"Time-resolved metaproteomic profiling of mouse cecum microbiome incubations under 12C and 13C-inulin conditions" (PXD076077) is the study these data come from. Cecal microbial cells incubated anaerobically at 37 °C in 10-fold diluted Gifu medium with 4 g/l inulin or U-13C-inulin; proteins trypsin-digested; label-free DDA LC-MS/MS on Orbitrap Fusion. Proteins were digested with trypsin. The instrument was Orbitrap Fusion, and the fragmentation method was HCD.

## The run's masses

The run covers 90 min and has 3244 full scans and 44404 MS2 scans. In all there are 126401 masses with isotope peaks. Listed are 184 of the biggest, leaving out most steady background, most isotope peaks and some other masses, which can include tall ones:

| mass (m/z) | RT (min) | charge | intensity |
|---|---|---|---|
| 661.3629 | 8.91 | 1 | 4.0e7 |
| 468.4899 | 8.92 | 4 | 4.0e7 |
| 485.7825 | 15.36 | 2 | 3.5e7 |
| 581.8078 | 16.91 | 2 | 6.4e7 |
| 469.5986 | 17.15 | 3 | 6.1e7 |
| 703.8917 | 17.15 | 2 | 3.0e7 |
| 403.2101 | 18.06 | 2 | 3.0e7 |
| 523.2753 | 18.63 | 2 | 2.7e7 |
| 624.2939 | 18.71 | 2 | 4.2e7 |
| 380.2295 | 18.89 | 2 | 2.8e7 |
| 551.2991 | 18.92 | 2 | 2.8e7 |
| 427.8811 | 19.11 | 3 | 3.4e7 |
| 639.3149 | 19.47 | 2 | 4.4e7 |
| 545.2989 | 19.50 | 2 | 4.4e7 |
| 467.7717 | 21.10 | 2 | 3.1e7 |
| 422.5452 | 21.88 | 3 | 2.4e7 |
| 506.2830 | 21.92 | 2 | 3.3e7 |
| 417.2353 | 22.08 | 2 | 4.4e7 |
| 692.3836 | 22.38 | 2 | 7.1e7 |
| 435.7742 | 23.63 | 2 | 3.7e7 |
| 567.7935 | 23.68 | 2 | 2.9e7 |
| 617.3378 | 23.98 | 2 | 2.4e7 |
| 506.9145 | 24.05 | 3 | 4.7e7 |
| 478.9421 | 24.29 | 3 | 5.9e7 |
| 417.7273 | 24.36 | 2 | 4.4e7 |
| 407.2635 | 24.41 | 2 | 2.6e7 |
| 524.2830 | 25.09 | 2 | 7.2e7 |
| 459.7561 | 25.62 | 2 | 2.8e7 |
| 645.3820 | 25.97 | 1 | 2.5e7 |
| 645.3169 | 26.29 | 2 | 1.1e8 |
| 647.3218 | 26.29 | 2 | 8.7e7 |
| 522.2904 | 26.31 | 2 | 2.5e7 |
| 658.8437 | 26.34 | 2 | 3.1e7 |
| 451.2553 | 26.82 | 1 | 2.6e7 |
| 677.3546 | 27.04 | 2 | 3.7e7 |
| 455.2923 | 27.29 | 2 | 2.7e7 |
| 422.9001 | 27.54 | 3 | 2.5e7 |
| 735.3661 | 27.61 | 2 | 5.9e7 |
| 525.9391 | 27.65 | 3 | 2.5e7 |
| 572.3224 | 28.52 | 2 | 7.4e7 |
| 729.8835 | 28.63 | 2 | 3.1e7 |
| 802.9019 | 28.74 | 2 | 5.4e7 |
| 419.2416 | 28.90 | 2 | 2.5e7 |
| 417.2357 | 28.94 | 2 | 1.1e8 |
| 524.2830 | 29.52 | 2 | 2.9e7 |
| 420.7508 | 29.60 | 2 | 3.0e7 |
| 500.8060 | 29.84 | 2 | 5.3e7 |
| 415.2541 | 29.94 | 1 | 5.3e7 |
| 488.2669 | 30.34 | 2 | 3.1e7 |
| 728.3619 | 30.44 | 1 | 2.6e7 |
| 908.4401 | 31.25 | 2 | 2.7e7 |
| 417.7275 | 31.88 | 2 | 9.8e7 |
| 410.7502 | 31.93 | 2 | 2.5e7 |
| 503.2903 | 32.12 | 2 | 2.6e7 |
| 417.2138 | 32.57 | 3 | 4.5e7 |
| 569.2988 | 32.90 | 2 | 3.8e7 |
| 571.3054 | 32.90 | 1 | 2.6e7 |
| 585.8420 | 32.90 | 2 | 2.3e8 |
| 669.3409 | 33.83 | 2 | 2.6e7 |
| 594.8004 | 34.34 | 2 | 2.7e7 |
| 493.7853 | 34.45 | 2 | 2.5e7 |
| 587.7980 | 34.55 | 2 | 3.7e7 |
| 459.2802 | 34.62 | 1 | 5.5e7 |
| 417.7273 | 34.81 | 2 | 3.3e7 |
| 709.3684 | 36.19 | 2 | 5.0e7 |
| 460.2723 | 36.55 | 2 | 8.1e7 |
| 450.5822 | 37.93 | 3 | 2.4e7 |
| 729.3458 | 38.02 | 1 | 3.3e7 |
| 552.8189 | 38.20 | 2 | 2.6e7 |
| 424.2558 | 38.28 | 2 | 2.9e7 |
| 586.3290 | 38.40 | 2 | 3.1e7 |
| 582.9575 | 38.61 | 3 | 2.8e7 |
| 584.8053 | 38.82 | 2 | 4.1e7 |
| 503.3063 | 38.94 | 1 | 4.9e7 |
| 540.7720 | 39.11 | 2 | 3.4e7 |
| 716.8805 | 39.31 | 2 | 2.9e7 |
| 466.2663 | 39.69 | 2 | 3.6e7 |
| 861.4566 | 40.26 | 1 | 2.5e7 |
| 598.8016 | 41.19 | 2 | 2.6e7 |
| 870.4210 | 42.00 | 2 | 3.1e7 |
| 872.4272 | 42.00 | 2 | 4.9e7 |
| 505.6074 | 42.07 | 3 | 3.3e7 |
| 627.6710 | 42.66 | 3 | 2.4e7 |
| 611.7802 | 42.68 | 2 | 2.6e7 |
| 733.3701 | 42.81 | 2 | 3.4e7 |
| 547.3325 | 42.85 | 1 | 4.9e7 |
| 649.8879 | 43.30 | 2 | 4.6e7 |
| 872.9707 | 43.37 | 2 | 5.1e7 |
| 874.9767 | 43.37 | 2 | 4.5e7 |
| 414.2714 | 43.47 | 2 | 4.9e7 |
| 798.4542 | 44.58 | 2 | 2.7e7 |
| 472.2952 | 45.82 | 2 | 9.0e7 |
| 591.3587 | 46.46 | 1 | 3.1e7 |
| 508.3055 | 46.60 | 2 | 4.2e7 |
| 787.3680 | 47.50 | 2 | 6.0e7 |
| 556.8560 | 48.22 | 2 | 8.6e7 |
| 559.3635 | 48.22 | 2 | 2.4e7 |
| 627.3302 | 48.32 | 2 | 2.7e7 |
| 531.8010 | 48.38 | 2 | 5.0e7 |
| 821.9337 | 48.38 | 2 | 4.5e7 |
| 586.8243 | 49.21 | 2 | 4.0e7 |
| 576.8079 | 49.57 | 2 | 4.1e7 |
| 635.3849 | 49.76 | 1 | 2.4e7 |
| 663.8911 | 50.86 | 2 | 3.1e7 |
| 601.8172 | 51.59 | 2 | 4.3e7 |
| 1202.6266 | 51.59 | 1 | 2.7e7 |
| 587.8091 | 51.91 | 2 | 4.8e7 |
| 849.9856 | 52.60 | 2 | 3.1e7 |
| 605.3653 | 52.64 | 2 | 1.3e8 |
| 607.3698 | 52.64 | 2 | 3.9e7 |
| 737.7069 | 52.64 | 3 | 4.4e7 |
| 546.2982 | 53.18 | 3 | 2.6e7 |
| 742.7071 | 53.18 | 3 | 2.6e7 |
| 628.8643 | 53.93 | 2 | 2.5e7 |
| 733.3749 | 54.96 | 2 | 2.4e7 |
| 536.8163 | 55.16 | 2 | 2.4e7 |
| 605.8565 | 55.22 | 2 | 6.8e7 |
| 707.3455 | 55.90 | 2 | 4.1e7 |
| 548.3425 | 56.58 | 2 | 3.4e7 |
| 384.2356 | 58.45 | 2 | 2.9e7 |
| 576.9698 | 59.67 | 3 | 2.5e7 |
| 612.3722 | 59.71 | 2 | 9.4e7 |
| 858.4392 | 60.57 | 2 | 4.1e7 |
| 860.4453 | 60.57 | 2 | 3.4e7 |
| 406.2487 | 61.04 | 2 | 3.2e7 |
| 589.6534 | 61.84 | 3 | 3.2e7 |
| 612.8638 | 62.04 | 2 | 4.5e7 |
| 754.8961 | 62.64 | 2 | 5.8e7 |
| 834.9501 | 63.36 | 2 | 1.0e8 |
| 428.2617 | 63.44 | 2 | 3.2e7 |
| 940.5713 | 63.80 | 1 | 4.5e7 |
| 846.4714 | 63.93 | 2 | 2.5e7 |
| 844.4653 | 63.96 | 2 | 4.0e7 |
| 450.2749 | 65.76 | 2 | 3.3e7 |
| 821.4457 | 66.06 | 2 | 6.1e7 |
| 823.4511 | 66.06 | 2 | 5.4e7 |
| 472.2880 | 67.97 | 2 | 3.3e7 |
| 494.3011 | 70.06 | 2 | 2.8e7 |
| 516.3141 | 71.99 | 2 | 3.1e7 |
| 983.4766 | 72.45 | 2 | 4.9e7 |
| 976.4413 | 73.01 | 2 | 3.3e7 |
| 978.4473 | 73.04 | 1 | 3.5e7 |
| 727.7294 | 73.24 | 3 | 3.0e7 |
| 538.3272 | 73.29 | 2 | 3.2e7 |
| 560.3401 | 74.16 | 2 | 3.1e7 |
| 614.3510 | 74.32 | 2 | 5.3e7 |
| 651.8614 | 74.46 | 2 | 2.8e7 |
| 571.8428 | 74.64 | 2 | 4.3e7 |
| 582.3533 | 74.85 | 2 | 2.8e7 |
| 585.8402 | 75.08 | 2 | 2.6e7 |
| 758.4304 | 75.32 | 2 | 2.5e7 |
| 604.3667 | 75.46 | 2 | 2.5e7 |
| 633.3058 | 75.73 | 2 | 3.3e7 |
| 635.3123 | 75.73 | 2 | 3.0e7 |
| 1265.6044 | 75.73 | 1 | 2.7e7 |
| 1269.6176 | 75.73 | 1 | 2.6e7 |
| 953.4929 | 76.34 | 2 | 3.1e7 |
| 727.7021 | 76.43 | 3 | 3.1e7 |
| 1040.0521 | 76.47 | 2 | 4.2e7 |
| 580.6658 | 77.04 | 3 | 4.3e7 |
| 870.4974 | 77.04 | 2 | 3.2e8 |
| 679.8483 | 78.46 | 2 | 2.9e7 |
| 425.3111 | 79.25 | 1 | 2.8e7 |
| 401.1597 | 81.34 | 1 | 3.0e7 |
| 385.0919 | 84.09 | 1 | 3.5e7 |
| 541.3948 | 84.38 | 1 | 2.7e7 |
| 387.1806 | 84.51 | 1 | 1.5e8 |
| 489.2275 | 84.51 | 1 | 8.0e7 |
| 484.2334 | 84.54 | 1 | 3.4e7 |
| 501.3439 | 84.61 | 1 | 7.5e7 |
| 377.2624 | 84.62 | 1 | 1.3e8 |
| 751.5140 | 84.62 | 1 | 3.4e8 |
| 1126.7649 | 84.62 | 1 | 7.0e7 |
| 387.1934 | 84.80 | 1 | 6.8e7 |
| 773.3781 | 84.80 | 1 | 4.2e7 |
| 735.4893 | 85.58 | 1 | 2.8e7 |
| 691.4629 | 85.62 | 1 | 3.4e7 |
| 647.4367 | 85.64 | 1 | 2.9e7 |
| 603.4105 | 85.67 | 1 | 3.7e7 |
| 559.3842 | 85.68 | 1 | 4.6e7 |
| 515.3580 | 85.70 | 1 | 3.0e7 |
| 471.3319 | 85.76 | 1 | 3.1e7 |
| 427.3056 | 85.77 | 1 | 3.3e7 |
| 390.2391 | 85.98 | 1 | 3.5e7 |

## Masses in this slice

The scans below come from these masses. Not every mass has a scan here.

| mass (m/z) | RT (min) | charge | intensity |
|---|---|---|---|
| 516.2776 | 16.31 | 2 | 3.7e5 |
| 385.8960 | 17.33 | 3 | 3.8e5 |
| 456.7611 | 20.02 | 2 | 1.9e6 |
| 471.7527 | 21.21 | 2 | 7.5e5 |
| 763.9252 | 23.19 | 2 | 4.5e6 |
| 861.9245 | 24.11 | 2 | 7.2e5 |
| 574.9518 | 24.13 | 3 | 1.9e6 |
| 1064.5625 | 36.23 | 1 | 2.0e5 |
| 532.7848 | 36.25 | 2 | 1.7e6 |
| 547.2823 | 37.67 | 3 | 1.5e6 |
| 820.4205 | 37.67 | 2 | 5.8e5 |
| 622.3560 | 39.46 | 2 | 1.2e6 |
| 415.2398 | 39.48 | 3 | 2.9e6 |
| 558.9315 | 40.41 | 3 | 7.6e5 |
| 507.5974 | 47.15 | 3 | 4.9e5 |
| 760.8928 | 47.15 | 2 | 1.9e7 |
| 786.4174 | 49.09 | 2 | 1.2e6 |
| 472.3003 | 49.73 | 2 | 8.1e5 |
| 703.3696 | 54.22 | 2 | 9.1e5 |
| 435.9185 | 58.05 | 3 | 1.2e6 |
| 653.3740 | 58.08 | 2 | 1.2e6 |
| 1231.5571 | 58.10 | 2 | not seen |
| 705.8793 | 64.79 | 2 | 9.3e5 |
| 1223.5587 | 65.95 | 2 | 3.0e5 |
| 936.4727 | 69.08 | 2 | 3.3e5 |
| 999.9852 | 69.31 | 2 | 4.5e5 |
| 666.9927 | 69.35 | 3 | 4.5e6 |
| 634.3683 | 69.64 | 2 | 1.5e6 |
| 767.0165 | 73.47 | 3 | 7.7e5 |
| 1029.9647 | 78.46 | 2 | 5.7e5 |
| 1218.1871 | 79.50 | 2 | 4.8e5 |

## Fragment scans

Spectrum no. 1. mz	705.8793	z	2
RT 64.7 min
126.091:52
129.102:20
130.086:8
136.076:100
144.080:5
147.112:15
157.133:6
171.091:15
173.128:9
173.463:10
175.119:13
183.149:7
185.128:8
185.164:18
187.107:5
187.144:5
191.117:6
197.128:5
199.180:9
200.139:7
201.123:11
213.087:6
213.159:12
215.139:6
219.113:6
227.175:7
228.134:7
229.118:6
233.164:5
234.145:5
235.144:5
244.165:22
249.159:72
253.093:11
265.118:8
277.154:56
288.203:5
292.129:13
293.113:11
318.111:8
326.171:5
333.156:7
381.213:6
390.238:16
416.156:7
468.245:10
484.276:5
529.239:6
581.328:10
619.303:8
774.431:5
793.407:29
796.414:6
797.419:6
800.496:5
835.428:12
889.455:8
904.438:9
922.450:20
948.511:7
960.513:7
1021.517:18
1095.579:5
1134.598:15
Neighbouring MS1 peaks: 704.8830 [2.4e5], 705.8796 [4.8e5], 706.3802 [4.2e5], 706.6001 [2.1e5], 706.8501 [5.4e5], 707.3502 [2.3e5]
What each peak is: 147.11: y1 +K | 234.15: y2 +S | 381.21: y3 +F | 468.25: y4 +S | 581.33: y5 +L | 793.41: y7 +PD | 922.45: y8 +E | 1021.52: y9 +V | 1134.60: y10 +L | 277.15: b2 +YL | 390.24: b3 +L | 129.10: y1-H2O | 130.09: y1-NH3 | 904.44: y8-H2O | 249.16: a2 | 173.13: int LS-CO | 185.16: int LV-CO | 199.18: int LL-CO | 201.12: int LS | 213.09: int PD | 213.16: int LV | 227.18: int LL | 229.12: int VE | 326.17: int VEP | 136.08: imm. Y
Peptide call: YLLVEPDLSFSK
Confidence: 0.99
Close rivals: -

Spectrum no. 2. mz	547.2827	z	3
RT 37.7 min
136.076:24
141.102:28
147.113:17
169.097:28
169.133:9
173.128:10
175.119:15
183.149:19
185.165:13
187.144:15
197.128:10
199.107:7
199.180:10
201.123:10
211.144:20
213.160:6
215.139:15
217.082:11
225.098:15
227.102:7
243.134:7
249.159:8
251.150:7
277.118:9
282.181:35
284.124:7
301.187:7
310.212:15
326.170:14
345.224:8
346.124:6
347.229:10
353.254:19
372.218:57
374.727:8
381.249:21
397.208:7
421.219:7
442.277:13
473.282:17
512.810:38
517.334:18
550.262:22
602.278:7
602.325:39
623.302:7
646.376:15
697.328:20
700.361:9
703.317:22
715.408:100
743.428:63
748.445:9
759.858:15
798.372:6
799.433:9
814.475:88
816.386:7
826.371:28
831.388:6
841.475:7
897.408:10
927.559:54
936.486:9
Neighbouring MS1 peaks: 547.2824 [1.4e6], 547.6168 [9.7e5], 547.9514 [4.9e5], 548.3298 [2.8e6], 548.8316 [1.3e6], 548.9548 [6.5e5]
What each peak is: 147.11: y1 +K | 347.23: y3 +TV | 517.33: y5 +GI | 646.38: y6 +E | 743.43: y7 +P | 372.22: y7^2 | 225.10: b2 +SH | 421.22: b4 +PV | 550.26: b5 +E | 697.33: b6 +F | 826.37: b7 +E | 897.41: b8 +A | 798.37: a7 | 284.12: int PEG | 326.17: int PVE | 397.21: int PEGI | 602.28: int PVEFE
Peptide call: SHPVEFEAPEGITVK
Confidence: 0.99
Close rivals: -

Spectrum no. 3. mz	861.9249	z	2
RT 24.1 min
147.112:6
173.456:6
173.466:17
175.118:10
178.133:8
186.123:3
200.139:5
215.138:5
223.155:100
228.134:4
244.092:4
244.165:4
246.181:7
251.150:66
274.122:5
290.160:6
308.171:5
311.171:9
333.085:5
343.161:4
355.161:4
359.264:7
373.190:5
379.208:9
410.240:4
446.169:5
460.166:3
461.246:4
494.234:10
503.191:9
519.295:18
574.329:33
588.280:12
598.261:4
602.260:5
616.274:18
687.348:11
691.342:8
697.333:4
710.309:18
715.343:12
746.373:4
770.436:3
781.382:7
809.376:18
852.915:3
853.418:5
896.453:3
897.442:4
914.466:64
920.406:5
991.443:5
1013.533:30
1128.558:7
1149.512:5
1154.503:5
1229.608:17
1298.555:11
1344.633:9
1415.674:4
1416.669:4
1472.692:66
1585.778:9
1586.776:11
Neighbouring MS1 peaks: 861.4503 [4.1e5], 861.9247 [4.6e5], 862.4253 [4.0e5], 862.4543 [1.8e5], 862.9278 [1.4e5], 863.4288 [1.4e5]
What each peak is: 175.12: y1 +R | 461.25: y5 | 574.33: y6 +I | 746.37: y8 +GD | 914.47: y10 +PA | 1013.53: y11 +V | 1128.56: y12 +D | 1229.61: y13 +T | 1344.63: y14 +D | 1415.67: y15 +A | 1472.69: y16 +G | 1585.78: y17 +I | 251.15: b2 +HI | 308.17: b3 +G | 379.21: b4 +A | 494.23: b5 +D | 710.31: b7 +TD | 809.38: b8 +V | 1149.51: b12 | 896.45: y10-H2O | 897.44: y10-NH3 | 290.16: b3-H2O | 223.16: a2 | 781.38: a8 | 852.92: parent-H2O^2 | 244.09: int GAD | 343.16: int GDIG | 853.42: parent-H2O^2 M+1 | 1416.67: y15 M+1 | 1586.78: y17 M+1
Peptide call: HIGADTDVPAGDIGTGAR
Confidence: 0.99
Close rivals: -

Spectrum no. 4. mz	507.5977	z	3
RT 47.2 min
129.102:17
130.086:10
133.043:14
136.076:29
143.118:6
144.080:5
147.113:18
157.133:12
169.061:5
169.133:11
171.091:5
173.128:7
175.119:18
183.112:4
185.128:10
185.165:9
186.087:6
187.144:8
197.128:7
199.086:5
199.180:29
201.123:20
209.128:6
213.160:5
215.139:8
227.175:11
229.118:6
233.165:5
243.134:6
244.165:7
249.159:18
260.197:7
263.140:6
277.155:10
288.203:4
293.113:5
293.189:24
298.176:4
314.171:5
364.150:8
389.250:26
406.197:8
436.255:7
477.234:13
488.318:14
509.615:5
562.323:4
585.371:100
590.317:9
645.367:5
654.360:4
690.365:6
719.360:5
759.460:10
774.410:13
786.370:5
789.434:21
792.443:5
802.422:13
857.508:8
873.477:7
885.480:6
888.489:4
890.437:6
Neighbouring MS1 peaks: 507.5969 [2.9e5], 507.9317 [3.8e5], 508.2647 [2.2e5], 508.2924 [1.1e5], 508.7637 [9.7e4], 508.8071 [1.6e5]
What each peak is: 175.12: y1 +R | 288.20: y2 +I | 389.25: y3 +T | 488.32: y4 +V | 585.37: y5 +P | 293.19: y5^2 | 802.42: y7 +GC(cam) | 277.16: b2 +LY | 406.20: b3 +E | 477.23: b4 +A | 590.32: b5 +L | 719.36: b6 +E | 249.16: a2 | 562.32: a5 | 157.13: int AL-CO | 169.13: int PV-CO | 173.13: int VT-CO | 183.11: int VT-H2O | 185.13: int AL | 187.14: int TI-CO | 197.13: int PV | 201.12: int VT | 215.14: int TI | 243.13: int LE | 293.11: int YE | 298.18: int PVT | 314.17: int EAL | 364.15: int YEA | 133.04: imm. C(cam) | 136.08: imm. Y
Peptide call: LYEALEGC(cam)PVTIR
Confidence: 0.99
Close rivals: -

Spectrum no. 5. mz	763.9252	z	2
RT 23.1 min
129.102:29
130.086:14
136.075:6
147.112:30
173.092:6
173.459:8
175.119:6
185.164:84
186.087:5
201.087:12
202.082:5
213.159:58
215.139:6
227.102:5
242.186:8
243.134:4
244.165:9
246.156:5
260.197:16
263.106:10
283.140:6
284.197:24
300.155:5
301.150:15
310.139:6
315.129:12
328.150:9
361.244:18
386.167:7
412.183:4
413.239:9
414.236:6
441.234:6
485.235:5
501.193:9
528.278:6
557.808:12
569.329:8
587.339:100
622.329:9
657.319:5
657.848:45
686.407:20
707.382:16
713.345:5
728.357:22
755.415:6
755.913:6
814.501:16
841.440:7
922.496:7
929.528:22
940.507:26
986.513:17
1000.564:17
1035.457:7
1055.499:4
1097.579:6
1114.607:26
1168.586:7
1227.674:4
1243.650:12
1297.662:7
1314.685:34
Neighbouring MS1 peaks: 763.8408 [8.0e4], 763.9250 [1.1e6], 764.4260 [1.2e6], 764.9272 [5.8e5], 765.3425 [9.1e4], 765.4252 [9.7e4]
What each peak is: 147.11: y1 +K | 260.20: y2 +L | 587.34: y5 +PE(me)S | 686.41: y6 +V | 814.50: y7 +K | 929.53: y8 +D | 1000.56: y9 +A | 1114.61: y10 +N | 557.81: y10^2 | 1243.65: y11 +E | 622.33: y11^2 | 1314.69: y12 +A | 657.85: y12^2 | 707.38: y13^2 +V | 213.16: b2 +IV | 284.20: b3 +A | 413.24: b4 +E | 713.35: b7 +NAD | 841.44: b8 +K | 940.51: b9 +V | 129.10: y1-H2O | 130.09: y1-NH3 | 242.19: y2-H2O | 569.33: y5-H2O | 1097.58: y10-NH3 | 1297.66: y12-NH3 | 922.50: b9-H2O | 185.16: a2 | 755.42: parent-NH3^2 | 173.09: int AE-CO | 186.09: int NA | 201.09: int AE | 300.16: int VAE | 310.14: int PE(me)S-H2O | 315.13: int AEN | 328.15: int PE(me)S | 386.17: int AENA | 414.24: int ADKV | 441.23: int PE(me)SL | 755.91: parent-NH3^2 M+1
Peptide call: IVAENADKVPE(me)SLK
Confidence: 0.60
Close rivals: another sequence or form (0.40)

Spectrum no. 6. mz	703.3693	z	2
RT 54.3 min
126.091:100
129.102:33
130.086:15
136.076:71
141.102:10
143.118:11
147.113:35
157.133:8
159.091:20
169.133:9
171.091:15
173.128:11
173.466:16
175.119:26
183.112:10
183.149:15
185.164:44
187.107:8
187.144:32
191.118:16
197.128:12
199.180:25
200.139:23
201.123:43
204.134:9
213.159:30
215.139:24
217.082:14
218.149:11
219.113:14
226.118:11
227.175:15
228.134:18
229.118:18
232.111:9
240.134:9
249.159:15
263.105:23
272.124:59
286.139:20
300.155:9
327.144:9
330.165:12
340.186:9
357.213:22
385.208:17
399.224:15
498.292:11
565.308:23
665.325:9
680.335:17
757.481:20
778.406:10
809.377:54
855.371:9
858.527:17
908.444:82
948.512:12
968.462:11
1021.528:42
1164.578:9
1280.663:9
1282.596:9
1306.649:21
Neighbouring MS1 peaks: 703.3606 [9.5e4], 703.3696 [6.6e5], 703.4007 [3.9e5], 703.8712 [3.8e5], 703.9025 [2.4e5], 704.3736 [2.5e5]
What each peak is: 175.12: y1 +R | 565.31: y4 +YNL | 680.34: y5 +D | 809.38: y6 +E | 908.44: y7 +V | 1021.53: y8 +L | 272.12: b3 +VGD | 385.21: b4 +L | 498.29: b5 +L | 129.10: a2 | 357.21: a4 | 286.14: int GDL | 399.22: int GDLL | 136.08: imm. Y
Peptide call: VGDLLVEDYNLR
Confidence: 0.99
Close rivals: -

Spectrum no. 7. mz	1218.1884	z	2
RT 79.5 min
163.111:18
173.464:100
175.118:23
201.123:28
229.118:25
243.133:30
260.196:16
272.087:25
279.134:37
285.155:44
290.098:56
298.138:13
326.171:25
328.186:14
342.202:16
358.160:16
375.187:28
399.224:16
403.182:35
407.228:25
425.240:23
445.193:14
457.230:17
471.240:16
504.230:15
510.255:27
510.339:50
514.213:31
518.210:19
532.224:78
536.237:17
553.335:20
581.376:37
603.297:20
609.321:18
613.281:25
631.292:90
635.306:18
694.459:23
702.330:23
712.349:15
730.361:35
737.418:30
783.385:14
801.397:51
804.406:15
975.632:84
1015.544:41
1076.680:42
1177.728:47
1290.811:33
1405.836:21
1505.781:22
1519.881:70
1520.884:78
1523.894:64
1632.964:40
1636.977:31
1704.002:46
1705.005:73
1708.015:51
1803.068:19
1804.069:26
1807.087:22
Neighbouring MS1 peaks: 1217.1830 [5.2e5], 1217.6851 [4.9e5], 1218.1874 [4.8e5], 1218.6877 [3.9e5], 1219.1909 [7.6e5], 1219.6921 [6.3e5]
What each peak is: 260.20: y2 +LK | 510.34: y4 +HL | 581.38: y5 +A | 694.46: y6 +L | 975.63: y9 +PAL | 1076.68: y10 +T | 1177.73: y11 +T | 1290.81: y12 +L | 1405.84: y13 +D | 1519.88: y14 +N | 1632.96: y15 +I | 1704.00: y16 +A | 1803.07: y17 +V | 290.10: b3 +SSD | 403.18: b4 +I | 532.22: b5 +E | 631.29: b6 +V | 730.36: b7 +V | 801.40: b8 +A | 272.09: b3-H2O | 514.21: b5-H2O | 613.28: b6-H2O | 712.35: b7-H2O | 783.39: b8-H2O | 375.19: a4 | 504.23: a5 | 603.30: a6 | 201.12: int DI-CO | 229.12: int DI | 243.13: int IE | 328.19: int EVV | 342.20: int IEV | 358.16: int DIE | 399.22: int EVVA | 445.19: int SDIE | 457.23: int DIEV | 1520.88: y14 M+1 | 1705.01: y16 M+1 | 1804.07: y17 M+1
Peptide call: SSDIEVVAINDLTTPALLAHLLK selected as M+2
Confidence: 0.99
Close rivals: -

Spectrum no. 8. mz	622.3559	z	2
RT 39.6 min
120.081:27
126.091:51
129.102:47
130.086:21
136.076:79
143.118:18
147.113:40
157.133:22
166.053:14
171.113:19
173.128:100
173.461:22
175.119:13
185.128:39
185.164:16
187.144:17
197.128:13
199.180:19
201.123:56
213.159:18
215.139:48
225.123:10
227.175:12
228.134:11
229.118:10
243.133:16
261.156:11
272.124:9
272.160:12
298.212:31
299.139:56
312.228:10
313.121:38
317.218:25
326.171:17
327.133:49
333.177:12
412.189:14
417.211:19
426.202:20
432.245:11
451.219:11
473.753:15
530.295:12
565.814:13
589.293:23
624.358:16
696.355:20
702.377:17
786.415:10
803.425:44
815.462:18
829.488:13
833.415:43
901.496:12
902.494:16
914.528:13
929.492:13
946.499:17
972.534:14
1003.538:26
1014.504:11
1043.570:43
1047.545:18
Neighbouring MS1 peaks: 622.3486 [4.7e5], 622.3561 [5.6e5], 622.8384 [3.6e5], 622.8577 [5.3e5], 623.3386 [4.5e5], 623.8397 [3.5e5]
What each peak is: 147.11: y1 +K | 317.22: y3 +GI | 432.25: y4 +D | 696.36: y6 +YT | 833.42: y7 +H | 417.21: y7^2 | 946.50: y8 +L | 473.75: y8^2 | 530.30: y9^2 +L | 565.81: y10^2 +A | 185.13: b2 +IA | 298.21: b3 +L | 129.10: y1-H2O | 130.09: y1-NH3 | 157.13: a2 | 136.08: imm. Y
Peptide call: IALLHYTDGIK
Confidence: 0.99
Close rivals: -

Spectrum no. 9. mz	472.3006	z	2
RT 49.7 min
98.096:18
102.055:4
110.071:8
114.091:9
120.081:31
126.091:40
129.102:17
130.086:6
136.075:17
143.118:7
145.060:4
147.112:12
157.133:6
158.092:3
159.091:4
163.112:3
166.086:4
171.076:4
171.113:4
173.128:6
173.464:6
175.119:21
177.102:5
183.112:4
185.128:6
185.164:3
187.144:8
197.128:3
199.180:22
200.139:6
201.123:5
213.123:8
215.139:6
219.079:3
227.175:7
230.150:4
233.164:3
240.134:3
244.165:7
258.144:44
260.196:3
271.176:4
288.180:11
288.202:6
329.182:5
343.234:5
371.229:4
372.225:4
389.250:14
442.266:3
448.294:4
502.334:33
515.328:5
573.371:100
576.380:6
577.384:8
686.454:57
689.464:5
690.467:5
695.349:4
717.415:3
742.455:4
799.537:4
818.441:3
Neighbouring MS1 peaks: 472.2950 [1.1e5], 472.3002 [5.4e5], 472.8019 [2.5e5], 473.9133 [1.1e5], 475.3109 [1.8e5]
What each peak is: 175.12: y1 +R | 288.20: y2 +L | 389.25: y3 +T | 502.33: y4 +L | 573.37: y5 +A | 686.45: y6 +I | 799.54: y7 +L | 145.06: b2 +SG | 258.14: b3 +L | 371.23: b4 +I | 442.27: b5 +A | 158.09: y1-NH3 | 271.18: y2-NH3 | 372.23: y3-NH3 | 240.13: b3-H2O | 230.15: a3 | 343.23: a4 | 143.12: int GL-CO | 157.13: int IA-CO | 171.11: int GL | 185.13: int IA | 187.14: int LT-CO | 197.13: int LT-H2O | 199.18: int LI-CO | 215.14: int LT | 227.18: int LI
Peptide call: SGLIALTLR
Confidence: 0.99
Close rivals: -

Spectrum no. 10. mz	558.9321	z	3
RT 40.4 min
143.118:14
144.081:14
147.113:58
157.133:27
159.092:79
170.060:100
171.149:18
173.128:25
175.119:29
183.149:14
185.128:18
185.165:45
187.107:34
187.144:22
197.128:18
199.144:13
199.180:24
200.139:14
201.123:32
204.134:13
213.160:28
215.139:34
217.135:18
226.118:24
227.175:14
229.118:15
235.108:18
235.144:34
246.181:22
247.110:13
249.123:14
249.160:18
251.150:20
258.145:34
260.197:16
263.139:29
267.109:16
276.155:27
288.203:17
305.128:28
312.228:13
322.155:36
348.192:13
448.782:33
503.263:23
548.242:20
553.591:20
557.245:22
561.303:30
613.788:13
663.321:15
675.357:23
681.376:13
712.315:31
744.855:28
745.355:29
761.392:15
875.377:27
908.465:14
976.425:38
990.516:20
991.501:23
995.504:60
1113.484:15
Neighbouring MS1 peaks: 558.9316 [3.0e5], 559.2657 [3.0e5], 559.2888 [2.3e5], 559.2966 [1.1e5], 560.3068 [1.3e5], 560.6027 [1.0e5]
What each peak is: 147.11: y1 +K | 276.16: y2 +E | 712.32: y6 | 875.38: y7 +Y | 976.43: y8 +T | 1113.48: y9 +H | 557.25: y9^2 | 613.79: y10^2 +L | 663.32: y11^2 +V | 744.86: y12^2 +Y | 258.15: y2-H2O | 548.24: y9-H2O^2 | 322.16: a2 | 159.09: imm. W | 745.36: y12^2 M+1
Peptide call: WYVLHTYSGYEEK
Confidence: 0.99
Close rivals: -

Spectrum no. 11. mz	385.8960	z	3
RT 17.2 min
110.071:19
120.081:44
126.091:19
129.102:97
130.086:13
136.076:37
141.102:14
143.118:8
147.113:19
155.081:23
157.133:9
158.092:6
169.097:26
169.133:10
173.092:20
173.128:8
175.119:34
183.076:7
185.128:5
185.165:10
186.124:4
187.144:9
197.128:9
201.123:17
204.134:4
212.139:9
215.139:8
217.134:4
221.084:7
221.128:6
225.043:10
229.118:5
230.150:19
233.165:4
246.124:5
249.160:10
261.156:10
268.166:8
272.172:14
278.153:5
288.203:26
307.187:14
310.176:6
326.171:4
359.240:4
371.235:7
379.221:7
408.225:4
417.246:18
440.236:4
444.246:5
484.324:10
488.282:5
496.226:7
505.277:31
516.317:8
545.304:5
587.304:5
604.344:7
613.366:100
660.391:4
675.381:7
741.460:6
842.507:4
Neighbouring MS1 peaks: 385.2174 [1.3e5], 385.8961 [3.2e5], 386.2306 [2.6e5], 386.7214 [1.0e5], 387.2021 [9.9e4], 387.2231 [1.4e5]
What each peak is: 175.12: y1 +R | 288.20: y2 +L | 417.25: y3 +E | 516.32: y4 +V | 613.37: y5 +P | 307.19: y5^2 | 741.46: y6 +K | 371.24: y6^2 | 842.51: y7 +T | 158.09: y1-NH3 | 183.08: b2-H2O | 173.09: a2 | 326.17: int PVE
Peptide call: EAITKPVELR
Confidence: 0.99
Close rivals: -

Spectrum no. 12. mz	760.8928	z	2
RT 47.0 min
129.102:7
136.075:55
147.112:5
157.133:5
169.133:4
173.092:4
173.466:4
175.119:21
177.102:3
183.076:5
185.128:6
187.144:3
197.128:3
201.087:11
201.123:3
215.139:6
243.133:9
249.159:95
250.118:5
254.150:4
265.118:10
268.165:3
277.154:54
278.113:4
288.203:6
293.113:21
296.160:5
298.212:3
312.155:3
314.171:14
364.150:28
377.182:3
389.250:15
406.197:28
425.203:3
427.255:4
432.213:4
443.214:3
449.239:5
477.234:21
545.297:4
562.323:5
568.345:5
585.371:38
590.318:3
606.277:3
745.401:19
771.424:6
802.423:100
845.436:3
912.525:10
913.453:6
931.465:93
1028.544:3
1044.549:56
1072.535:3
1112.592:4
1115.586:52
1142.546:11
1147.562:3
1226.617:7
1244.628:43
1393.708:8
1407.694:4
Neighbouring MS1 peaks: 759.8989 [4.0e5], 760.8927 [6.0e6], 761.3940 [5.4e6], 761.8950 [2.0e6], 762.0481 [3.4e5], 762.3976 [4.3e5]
The same neutral mass as scan 4, in a different charge state and at about the same time. Recurring here: scan 4's b3, b4, b5, y1, y2, y3, y5 and y7.
What each peak is: 175.12: y1 +R | 288.20: y2 +I | 389.25: y3 +T | 585.37: y5 +PV | 745.40: y6 +C(cam) | 802.42: y7 +G | 931.47: y8 +E | 1044.55: y9 +L | 1115.59: y10 +A | 1244.63: y11 +E | 1407.69: y12 +Y | 277.15: b2 +LY | 406.20: b3 +E | 477.23: b4 +A | 590.32: b5 +L | 568.35: y5-NH3 | 913.45: y8-H2O | 1226.62: y11-H2O | 249.16: a2 | 449.24: a4 | 562.32: a5 | 157.13: int AL-CO | 169.13: int PV-CO | 173.09: int EA-CO | 183.08: int EA-H2O | 185.13: int AL | 187.14: int TI-CO | 197.13: int PV | 201.09: int EA | 201.12: int VT | 215.14: int TI | 243.13: int LE | 265.12: int YE-CO | 293.11: int YE | 296.16: int EAL-H2O | 314.17: int EAL | 364.15: int YEA | 443.21: int EALE | 136.08: imm. Y
Peptide call: LYEALEGC(cam)PVTIR
Confidence: 0.99
Close rivals: -

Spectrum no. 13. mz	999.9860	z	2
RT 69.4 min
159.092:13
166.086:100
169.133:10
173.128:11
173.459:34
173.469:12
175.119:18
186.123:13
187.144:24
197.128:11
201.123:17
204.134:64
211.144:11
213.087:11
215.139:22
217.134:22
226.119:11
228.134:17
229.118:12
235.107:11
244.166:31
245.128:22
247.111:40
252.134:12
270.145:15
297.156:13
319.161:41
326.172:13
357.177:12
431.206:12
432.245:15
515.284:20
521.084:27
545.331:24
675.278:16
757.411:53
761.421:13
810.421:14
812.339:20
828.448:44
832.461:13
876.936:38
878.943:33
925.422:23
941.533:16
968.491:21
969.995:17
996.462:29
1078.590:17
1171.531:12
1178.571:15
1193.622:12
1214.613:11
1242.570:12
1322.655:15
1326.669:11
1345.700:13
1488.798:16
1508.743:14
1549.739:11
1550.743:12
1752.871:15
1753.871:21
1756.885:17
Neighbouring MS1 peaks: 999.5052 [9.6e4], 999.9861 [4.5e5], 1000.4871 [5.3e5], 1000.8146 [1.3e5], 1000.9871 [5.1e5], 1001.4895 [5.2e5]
What each peak is: 204.13: y2 +GK | 319.16: y3 +D | 432.25: y4 +L | 545.33: y5 +L | 757.41: y7 +PD | 828.45: y8 +A | 941.53: y9 +I | 1078.59: y10 +H | 1193.62: y11 +D | 1322.66: y12 +E | 1508.74: y13 +W | 1752.87: y15 +PF | 876.94: y15^2 | 247.11: b2 +VM(ox) | 1171.53: b9 | 1242.57: b10 +A | 186.12: y2-H2O | 1178.57: b10-CH4SO | 326.17: int PDL | 431.21: int PFW | 675.28: int PFWED | 812.34: int PFWEDH | 159.09: imm. W | 1753.87: y15 M+1
Peptide call: VM(ox)PFWEDHIAPDLLDGK
Confidence: 0.99
Close rivals: -

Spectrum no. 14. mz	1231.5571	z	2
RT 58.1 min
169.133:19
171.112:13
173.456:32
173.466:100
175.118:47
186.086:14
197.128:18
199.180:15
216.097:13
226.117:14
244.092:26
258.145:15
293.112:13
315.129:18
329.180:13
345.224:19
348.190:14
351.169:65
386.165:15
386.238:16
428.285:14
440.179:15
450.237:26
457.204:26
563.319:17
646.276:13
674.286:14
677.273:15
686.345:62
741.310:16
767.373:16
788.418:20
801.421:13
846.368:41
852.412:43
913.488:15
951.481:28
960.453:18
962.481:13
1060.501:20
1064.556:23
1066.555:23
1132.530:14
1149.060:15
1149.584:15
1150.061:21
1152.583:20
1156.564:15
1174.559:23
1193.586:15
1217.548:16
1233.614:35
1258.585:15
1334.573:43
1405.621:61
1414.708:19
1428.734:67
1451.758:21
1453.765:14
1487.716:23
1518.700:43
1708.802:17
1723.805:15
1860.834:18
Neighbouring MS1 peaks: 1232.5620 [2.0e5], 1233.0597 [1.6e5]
What each peak is: 351.17: y3 +GM(ox)K | 450.24: y4 +V | 563.32: y5 +I | 852.41: y8 +SSD | 951.48: y9 +V | 1064.56: y10 +I | 457.20: b5 | 386.24: y4-CH4SO | 788.42: y8-CH4SO | 1487.72: y14-CH4SO | 440.18: b5-NH3
Peptide call: AAANESFGYNEDEIVSSDIVGM(ox)K
Confidence: 0.90
Close rivals: -

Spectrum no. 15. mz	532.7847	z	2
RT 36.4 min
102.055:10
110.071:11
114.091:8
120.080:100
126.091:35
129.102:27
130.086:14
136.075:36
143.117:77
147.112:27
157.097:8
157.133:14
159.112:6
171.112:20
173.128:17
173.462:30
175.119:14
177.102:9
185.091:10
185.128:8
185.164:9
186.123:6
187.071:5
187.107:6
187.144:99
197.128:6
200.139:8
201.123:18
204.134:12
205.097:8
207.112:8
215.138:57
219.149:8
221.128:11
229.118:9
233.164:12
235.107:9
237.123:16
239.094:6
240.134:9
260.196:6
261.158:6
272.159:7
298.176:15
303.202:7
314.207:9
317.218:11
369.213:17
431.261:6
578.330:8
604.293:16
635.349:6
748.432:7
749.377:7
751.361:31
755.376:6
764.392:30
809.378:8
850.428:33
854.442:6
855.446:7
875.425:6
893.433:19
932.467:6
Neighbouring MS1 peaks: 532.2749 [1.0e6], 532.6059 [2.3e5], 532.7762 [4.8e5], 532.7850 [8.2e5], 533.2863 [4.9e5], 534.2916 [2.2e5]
What each peak is: 147.11: y1 +K | 204.13: y2 +G | 303.20: y3 +V | 604.29: y6 +GED | 751.36: y7 +F | 850.43: y8 +V | 215.14: b2 +TL | 314.21: b3 +V | 129.10: y1-H2O | 130.09: y1-NH3 | 186.12: y2-H2O | 187.11: y2-NH3 | 197.13: b2-H2O | 187.14: a2 | 102.06: imm. E | 120.08: imm. F
Peptide call: TLVFGEDVGK
Confidence: 0.99
Close rivals: -

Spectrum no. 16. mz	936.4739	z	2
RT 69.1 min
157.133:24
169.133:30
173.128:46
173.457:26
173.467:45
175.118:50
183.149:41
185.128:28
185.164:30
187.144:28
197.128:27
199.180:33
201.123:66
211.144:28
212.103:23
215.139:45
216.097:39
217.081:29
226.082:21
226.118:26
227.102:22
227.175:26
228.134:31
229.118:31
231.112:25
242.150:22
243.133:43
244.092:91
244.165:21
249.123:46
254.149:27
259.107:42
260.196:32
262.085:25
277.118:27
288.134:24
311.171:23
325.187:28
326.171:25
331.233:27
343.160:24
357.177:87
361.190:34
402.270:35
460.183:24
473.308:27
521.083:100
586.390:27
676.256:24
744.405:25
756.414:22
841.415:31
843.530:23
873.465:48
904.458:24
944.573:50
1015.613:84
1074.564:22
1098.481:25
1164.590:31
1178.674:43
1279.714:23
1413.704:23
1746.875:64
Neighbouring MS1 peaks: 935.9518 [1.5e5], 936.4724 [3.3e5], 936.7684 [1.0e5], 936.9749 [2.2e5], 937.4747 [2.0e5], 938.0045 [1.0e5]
What each peak is: 260.20: y2 +LK | 331.23: y3 +A | 402.27: y4 +A | 473.31: y5 +A | 586.39: y6 +L | 843.53: y9 +SGI | 944.57: y10 +T | 1015.61: y11 +A | 1178.67: y12 +Y | 1279.71: y13 +T | 277.12: b2 +EF | 259.11: b2-H2O | 460.18: b5-H2O | 676.26: b7-H2O | 249.12: a2
Peptide call: EFGGSDTYATSGILAAALK
Confidence: 0.99
Close rivals: -

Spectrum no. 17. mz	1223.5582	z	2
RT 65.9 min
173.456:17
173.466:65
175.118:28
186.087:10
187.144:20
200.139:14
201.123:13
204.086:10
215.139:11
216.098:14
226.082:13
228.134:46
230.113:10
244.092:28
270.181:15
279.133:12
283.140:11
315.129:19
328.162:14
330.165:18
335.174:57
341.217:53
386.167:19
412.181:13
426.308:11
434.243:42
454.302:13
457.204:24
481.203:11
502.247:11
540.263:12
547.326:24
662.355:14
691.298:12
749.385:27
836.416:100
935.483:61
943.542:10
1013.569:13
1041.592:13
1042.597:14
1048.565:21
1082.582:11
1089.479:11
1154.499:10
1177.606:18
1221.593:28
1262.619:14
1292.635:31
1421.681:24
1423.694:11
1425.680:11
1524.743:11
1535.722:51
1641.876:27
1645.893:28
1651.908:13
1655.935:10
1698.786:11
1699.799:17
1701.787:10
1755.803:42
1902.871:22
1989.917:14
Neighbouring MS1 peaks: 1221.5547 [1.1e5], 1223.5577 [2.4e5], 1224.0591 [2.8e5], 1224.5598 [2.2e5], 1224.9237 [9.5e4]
Relative to scan 14, this peptide measures about 16.00 Da lighter. Recurring here: scan 14's b5. Moved by the same mass: scan 14's y3 to 335.17, y4 to 434.24, y5 to 547.33, y8 to 836.42, y9 to 935.48.
What each peak is: 335.17: y3 +GMK | 434.24: y4 +V | 547.33: y5 +I | 662.36: y6 +D | 749.39: y7 +S | 836.42: y8 +S | 935.48: y9 +V | 1048.57: y10 +I | 1177.61: y11 +E | 1292.64: y12 +D | 1421.68: y13 +E | 1535.72: y14 +N | 1698.79: y15 +Y | 1755.80: y16 +G | 1902.87: y17 +F | 1989.92: y18 +S | 328.16: b4 | 457.20: b5 +E | 691.30: b7 +SF | 186.09: int AN | 216.10: int NE-CO | 226.08: int NE-H2O | 244.09: int NE | 270.18: int IVG | 315.13: int ANE | 386.17: int AANE | 1699.80: y15 M+1
Peptide call: AAANESFGYNEDEIVSSDIVGMK
Confidence: 0.99
Close rivals: -

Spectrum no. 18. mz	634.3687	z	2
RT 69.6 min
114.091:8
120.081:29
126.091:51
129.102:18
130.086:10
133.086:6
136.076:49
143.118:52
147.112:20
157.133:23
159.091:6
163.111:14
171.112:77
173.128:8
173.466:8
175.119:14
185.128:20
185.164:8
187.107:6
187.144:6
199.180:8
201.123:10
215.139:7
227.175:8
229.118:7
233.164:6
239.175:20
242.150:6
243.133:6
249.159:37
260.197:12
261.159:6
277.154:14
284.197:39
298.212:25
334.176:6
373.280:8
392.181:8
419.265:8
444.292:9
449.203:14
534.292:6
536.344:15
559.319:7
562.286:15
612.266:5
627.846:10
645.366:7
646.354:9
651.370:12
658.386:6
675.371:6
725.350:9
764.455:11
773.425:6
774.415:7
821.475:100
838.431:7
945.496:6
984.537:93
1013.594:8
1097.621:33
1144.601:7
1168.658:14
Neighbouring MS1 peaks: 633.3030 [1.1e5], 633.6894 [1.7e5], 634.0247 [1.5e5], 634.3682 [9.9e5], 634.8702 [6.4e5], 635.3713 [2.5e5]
What each peak is: 147.11: y1 +K | 260.20: y2 +I | 373.28: y3 +L | 536.34: y4 +Y | 651.37: y5 +D | 764.46: y6 +I | 821.48: y7 +G | 984.54: y8 +Y | 1097.62: y9 +L | 1168.66: y10 +A | 171.11: b2 +VA | 284.20: b3 +L | 129.10: y1-H2O | 130.09: y1-NH3 | 143.12: a2 | 157.13: int AL-CO | 185.13: int AL | 199.18: int LI-CO | 201.12: int ID-CO | 227.18: int LI | 229.12: int ID | 249.16: int LY-CO | 277.15: int LY | 334.18: int LYG | 392.18: int IDY | 449.20: int YGID | 136.08: imm. Y
Peptide call: VALYGIDYLIK
Confidence: 0.99
Close rivals: -

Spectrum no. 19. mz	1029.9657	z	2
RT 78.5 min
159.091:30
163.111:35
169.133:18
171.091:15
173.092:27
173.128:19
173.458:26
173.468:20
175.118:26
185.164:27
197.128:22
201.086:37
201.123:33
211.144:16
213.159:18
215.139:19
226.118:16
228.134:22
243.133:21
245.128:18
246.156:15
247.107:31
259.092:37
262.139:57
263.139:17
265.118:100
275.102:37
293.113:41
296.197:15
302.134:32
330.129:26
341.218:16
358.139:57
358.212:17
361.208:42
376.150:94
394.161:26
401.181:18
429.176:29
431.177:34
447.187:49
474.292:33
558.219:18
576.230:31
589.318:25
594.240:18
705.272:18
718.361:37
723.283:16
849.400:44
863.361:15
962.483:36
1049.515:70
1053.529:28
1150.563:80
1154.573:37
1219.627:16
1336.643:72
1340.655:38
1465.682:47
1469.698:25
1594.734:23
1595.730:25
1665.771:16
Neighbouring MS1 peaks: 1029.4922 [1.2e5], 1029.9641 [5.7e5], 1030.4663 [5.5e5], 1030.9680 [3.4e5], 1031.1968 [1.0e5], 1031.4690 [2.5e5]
What each peak is: 262.14: y2 +DK | 361.21: y3 +V | 474.29: y4 +I | 589.32: y5 +D | 718.36: y6 +E | 849.40: y7 +M | 962.48: y8 +L | 1049.52: y9 +S | 1150.56: y10 +T | 1336.64: y11 +W | 1465.68: y12 +E | 1594.73: y13 +E | 1665.77: y14 +A | 293.11: b2 +EY | 394.16: b3 +T | 594.24: b5 +AE | 723.28: b6 +E | 275.10: b2-H2O | 376.15: b3-H2O | 447.19: b4-H2O | 576.23: b5-H2O | 705.27: b6-H2O | 265.12: a2 | 173.09: int TA | 173.13: int SL-CO | 185.16: int IV-CO | 201.09: int AE | 201.12: int SL | 213.16: int IV | 259.09: int EE | 302.13: int TAE | 330.13: int AEE | 431.18: int TAEE | 159.09: imm. W | 1595.73: y13 M+1
Peptide call: EYTAEEWTSLMEDIVDK
Confidence: 0.99
Close rivals: -

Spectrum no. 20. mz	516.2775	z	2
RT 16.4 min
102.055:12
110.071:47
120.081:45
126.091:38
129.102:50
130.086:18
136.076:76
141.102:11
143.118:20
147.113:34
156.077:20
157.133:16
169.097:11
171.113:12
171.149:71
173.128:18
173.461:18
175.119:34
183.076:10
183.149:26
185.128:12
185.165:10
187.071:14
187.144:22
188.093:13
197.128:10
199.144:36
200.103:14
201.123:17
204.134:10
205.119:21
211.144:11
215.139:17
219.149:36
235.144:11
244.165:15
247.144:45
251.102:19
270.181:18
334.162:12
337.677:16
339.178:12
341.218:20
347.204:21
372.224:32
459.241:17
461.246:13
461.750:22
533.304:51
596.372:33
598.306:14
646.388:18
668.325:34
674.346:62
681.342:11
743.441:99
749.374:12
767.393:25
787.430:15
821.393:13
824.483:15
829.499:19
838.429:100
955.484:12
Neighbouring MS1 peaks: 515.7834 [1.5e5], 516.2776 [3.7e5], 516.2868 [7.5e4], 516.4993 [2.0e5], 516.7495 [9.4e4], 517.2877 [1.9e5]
What each peak is: 175.12: y1 +R | 347.20: y3 +AT | 533.30: y5 +SV | 646.39: y6 +I | 743.44: y7 +P | 372.22: y7^2 | 668.33: b7-NH3
Peptide call: SSNPISVATR
Confidence: 0.85
Close rivals: another sequence or form (0.15)

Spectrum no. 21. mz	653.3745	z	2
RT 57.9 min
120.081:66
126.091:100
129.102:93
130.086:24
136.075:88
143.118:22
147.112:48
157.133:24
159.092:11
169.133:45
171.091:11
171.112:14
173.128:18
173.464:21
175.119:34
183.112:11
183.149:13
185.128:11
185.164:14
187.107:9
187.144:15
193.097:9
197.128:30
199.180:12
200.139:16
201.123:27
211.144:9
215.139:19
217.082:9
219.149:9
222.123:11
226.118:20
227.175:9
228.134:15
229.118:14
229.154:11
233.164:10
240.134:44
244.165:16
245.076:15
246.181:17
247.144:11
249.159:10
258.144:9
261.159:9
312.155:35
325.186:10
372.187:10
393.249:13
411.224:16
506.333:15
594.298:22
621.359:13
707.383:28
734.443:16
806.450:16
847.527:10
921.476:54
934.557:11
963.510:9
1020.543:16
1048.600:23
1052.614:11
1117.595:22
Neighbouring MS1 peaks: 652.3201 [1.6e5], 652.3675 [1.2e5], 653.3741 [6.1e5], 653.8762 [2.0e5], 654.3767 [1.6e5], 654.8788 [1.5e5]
What each peak is: 147.11: y1 +K | 246.18: y2 +V | 393.25: y3 +F | 506.33: y4 +L | 621.36: y5 +D | 734.44: y6 +I | 847.53: y7 +L | 934.56: y8 +S | 1048.60: y9 +N | 258.14: b2 +EK | 372.19: b3 +N | 129.10: y1-H2O | 130.09: y1-NH3 | 229.15: y2-NH3 | 240.13: b2-H2O | 120.08: imm. F
Peptide call: EKNSLIDLFVK
Confidence: 0.99
Close rivals: -

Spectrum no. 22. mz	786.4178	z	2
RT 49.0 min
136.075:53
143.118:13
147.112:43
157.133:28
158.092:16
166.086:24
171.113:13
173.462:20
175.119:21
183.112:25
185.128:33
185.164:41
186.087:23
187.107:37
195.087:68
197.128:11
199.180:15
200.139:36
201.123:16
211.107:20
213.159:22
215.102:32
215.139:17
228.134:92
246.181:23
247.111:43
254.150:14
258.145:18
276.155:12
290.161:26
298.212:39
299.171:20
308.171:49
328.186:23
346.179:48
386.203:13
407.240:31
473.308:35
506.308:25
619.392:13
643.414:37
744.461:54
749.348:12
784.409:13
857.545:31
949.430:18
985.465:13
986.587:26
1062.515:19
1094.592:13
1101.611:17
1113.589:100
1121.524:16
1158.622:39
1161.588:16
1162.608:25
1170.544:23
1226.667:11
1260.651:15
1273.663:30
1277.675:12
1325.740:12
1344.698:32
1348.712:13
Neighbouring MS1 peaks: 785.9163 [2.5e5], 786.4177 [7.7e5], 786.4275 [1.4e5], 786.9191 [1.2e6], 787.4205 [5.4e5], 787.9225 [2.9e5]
What each peak is: 147.11: y1 +K | 246.18: y2 +V | 473.31: y4 +NI | 643.41: y6 +GI | 744.46: y7 +T | 857.55: y8 +L | 986.59: y9 +E | 1101.61: y10 +D | 1273.66: y12 +DG | 1344.70: y13 +A | 228.13: b2 +IN | 299.17: b3 +A | 211.11: b2-NH3 | 200.14: a2 | 386.20: int TGIN
Peptide call: INADGDELTGINIVK
Confidence: 0.99
Close rivals: -

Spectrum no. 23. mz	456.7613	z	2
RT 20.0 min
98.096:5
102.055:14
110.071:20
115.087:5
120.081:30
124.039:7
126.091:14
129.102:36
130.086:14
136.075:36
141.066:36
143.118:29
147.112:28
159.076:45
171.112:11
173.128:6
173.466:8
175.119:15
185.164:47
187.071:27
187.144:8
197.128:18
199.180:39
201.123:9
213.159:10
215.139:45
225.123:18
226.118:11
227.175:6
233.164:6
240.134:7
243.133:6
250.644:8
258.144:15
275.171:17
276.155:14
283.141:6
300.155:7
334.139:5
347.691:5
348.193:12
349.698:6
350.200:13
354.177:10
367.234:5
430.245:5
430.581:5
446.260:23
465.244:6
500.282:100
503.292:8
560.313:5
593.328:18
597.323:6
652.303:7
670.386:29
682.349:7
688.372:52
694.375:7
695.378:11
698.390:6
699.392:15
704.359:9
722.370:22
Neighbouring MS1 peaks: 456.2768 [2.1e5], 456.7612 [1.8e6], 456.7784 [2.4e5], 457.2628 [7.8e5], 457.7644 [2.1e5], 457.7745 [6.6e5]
What each peak is: 147.11: y1 +K | 275.17: y3 +GA | 500.28: y5 +PQ | 250.64: y5^2 | 670.39: y7 +GL | 243.13: b2 +EL | 300.16: b3 +G | 129.10: y1-H2O | 130.09: y1-NH3 | 201.12: y2-NH3 | 258.14: y3-NH3 | 225.12: b2-H2O | 102.06: a1 | 215.14: a2 | 283.14: int PQG | 354.18: int PQGA
Peptide call: ELGLPQGAK
Confidence: 0.99
Close rivals: -

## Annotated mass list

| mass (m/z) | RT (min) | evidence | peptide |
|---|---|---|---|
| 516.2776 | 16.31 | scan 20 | SSNPISVATR |
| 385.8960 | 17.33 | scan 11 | EAITKPVELR |
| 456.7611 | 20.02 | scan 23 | ELGLPQGAK |
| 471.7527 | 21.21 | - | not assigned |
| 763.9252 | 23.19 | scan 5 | IVAENADKVPE(me)SLK (uncertain) |
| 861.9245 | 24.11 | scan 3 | HIGADTDVPAGDIGTGAR |
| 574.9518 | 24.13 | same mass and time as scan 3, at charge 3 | HIGADTDVPAGDIGTGAR |
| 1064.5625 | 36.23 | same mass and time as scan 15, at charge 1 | TLVFGEDVGK |
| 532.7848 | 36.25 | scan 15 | TLVFGEDVGK |
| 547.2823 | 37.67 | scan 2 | SHPVEFEAPEGITVK |
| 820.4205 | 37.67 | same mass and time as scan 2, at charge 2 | SHPVEFEAPEGITVK |
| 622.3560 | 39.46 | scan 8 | IALLHYTDGIK |
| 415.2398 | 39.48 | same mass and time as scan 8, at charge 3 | IALLHYTDGIK |
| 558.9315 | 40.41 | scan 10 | WYVLHTYSGYEEK |
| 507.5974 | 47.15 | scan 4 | LYEALEGC(cam)PVTIR |
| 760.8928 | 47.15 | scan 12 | LYEALEGC(cam)PVTIR |
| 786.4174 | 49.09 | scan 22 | INADGDELTGINIVK |
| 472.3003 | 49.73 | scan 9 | SGLIALTLR |
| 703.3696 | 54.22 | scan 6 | VGDLLVEDYNLR |
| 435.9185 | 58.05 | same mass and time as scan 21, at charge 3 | EKNSLIDLFVK |
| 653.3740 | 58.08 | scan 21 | EKNSLIDLFVK |
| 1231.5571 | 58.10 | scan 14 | AAANESFGYNEDEIVSSDIVGM(ox)K |
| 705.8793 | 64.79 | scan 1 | YLLVEPDLSFSK |
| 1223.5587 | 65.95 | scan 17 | AAANESFGYNEDEIVSSDIVGMK |
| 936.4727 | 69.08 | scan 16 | EFGGSDTYATSGILAAALK |
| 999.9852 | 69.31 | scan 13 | VM(ox)PFWEDHIAPDLLDGK |
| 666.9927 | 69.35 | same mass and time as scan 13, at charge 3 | VM(ox)PFWEDHIAPDLLDGK |
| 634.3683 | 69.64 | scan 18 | VALYGIDYLIK |
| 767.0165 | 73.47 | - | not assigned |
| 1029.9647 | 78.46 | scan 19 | EYTAEEWTSLMEDIVDK |
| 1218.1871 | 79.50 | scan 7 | SSDIEVVAINDLTTPALLAHLLK selected as M+2 |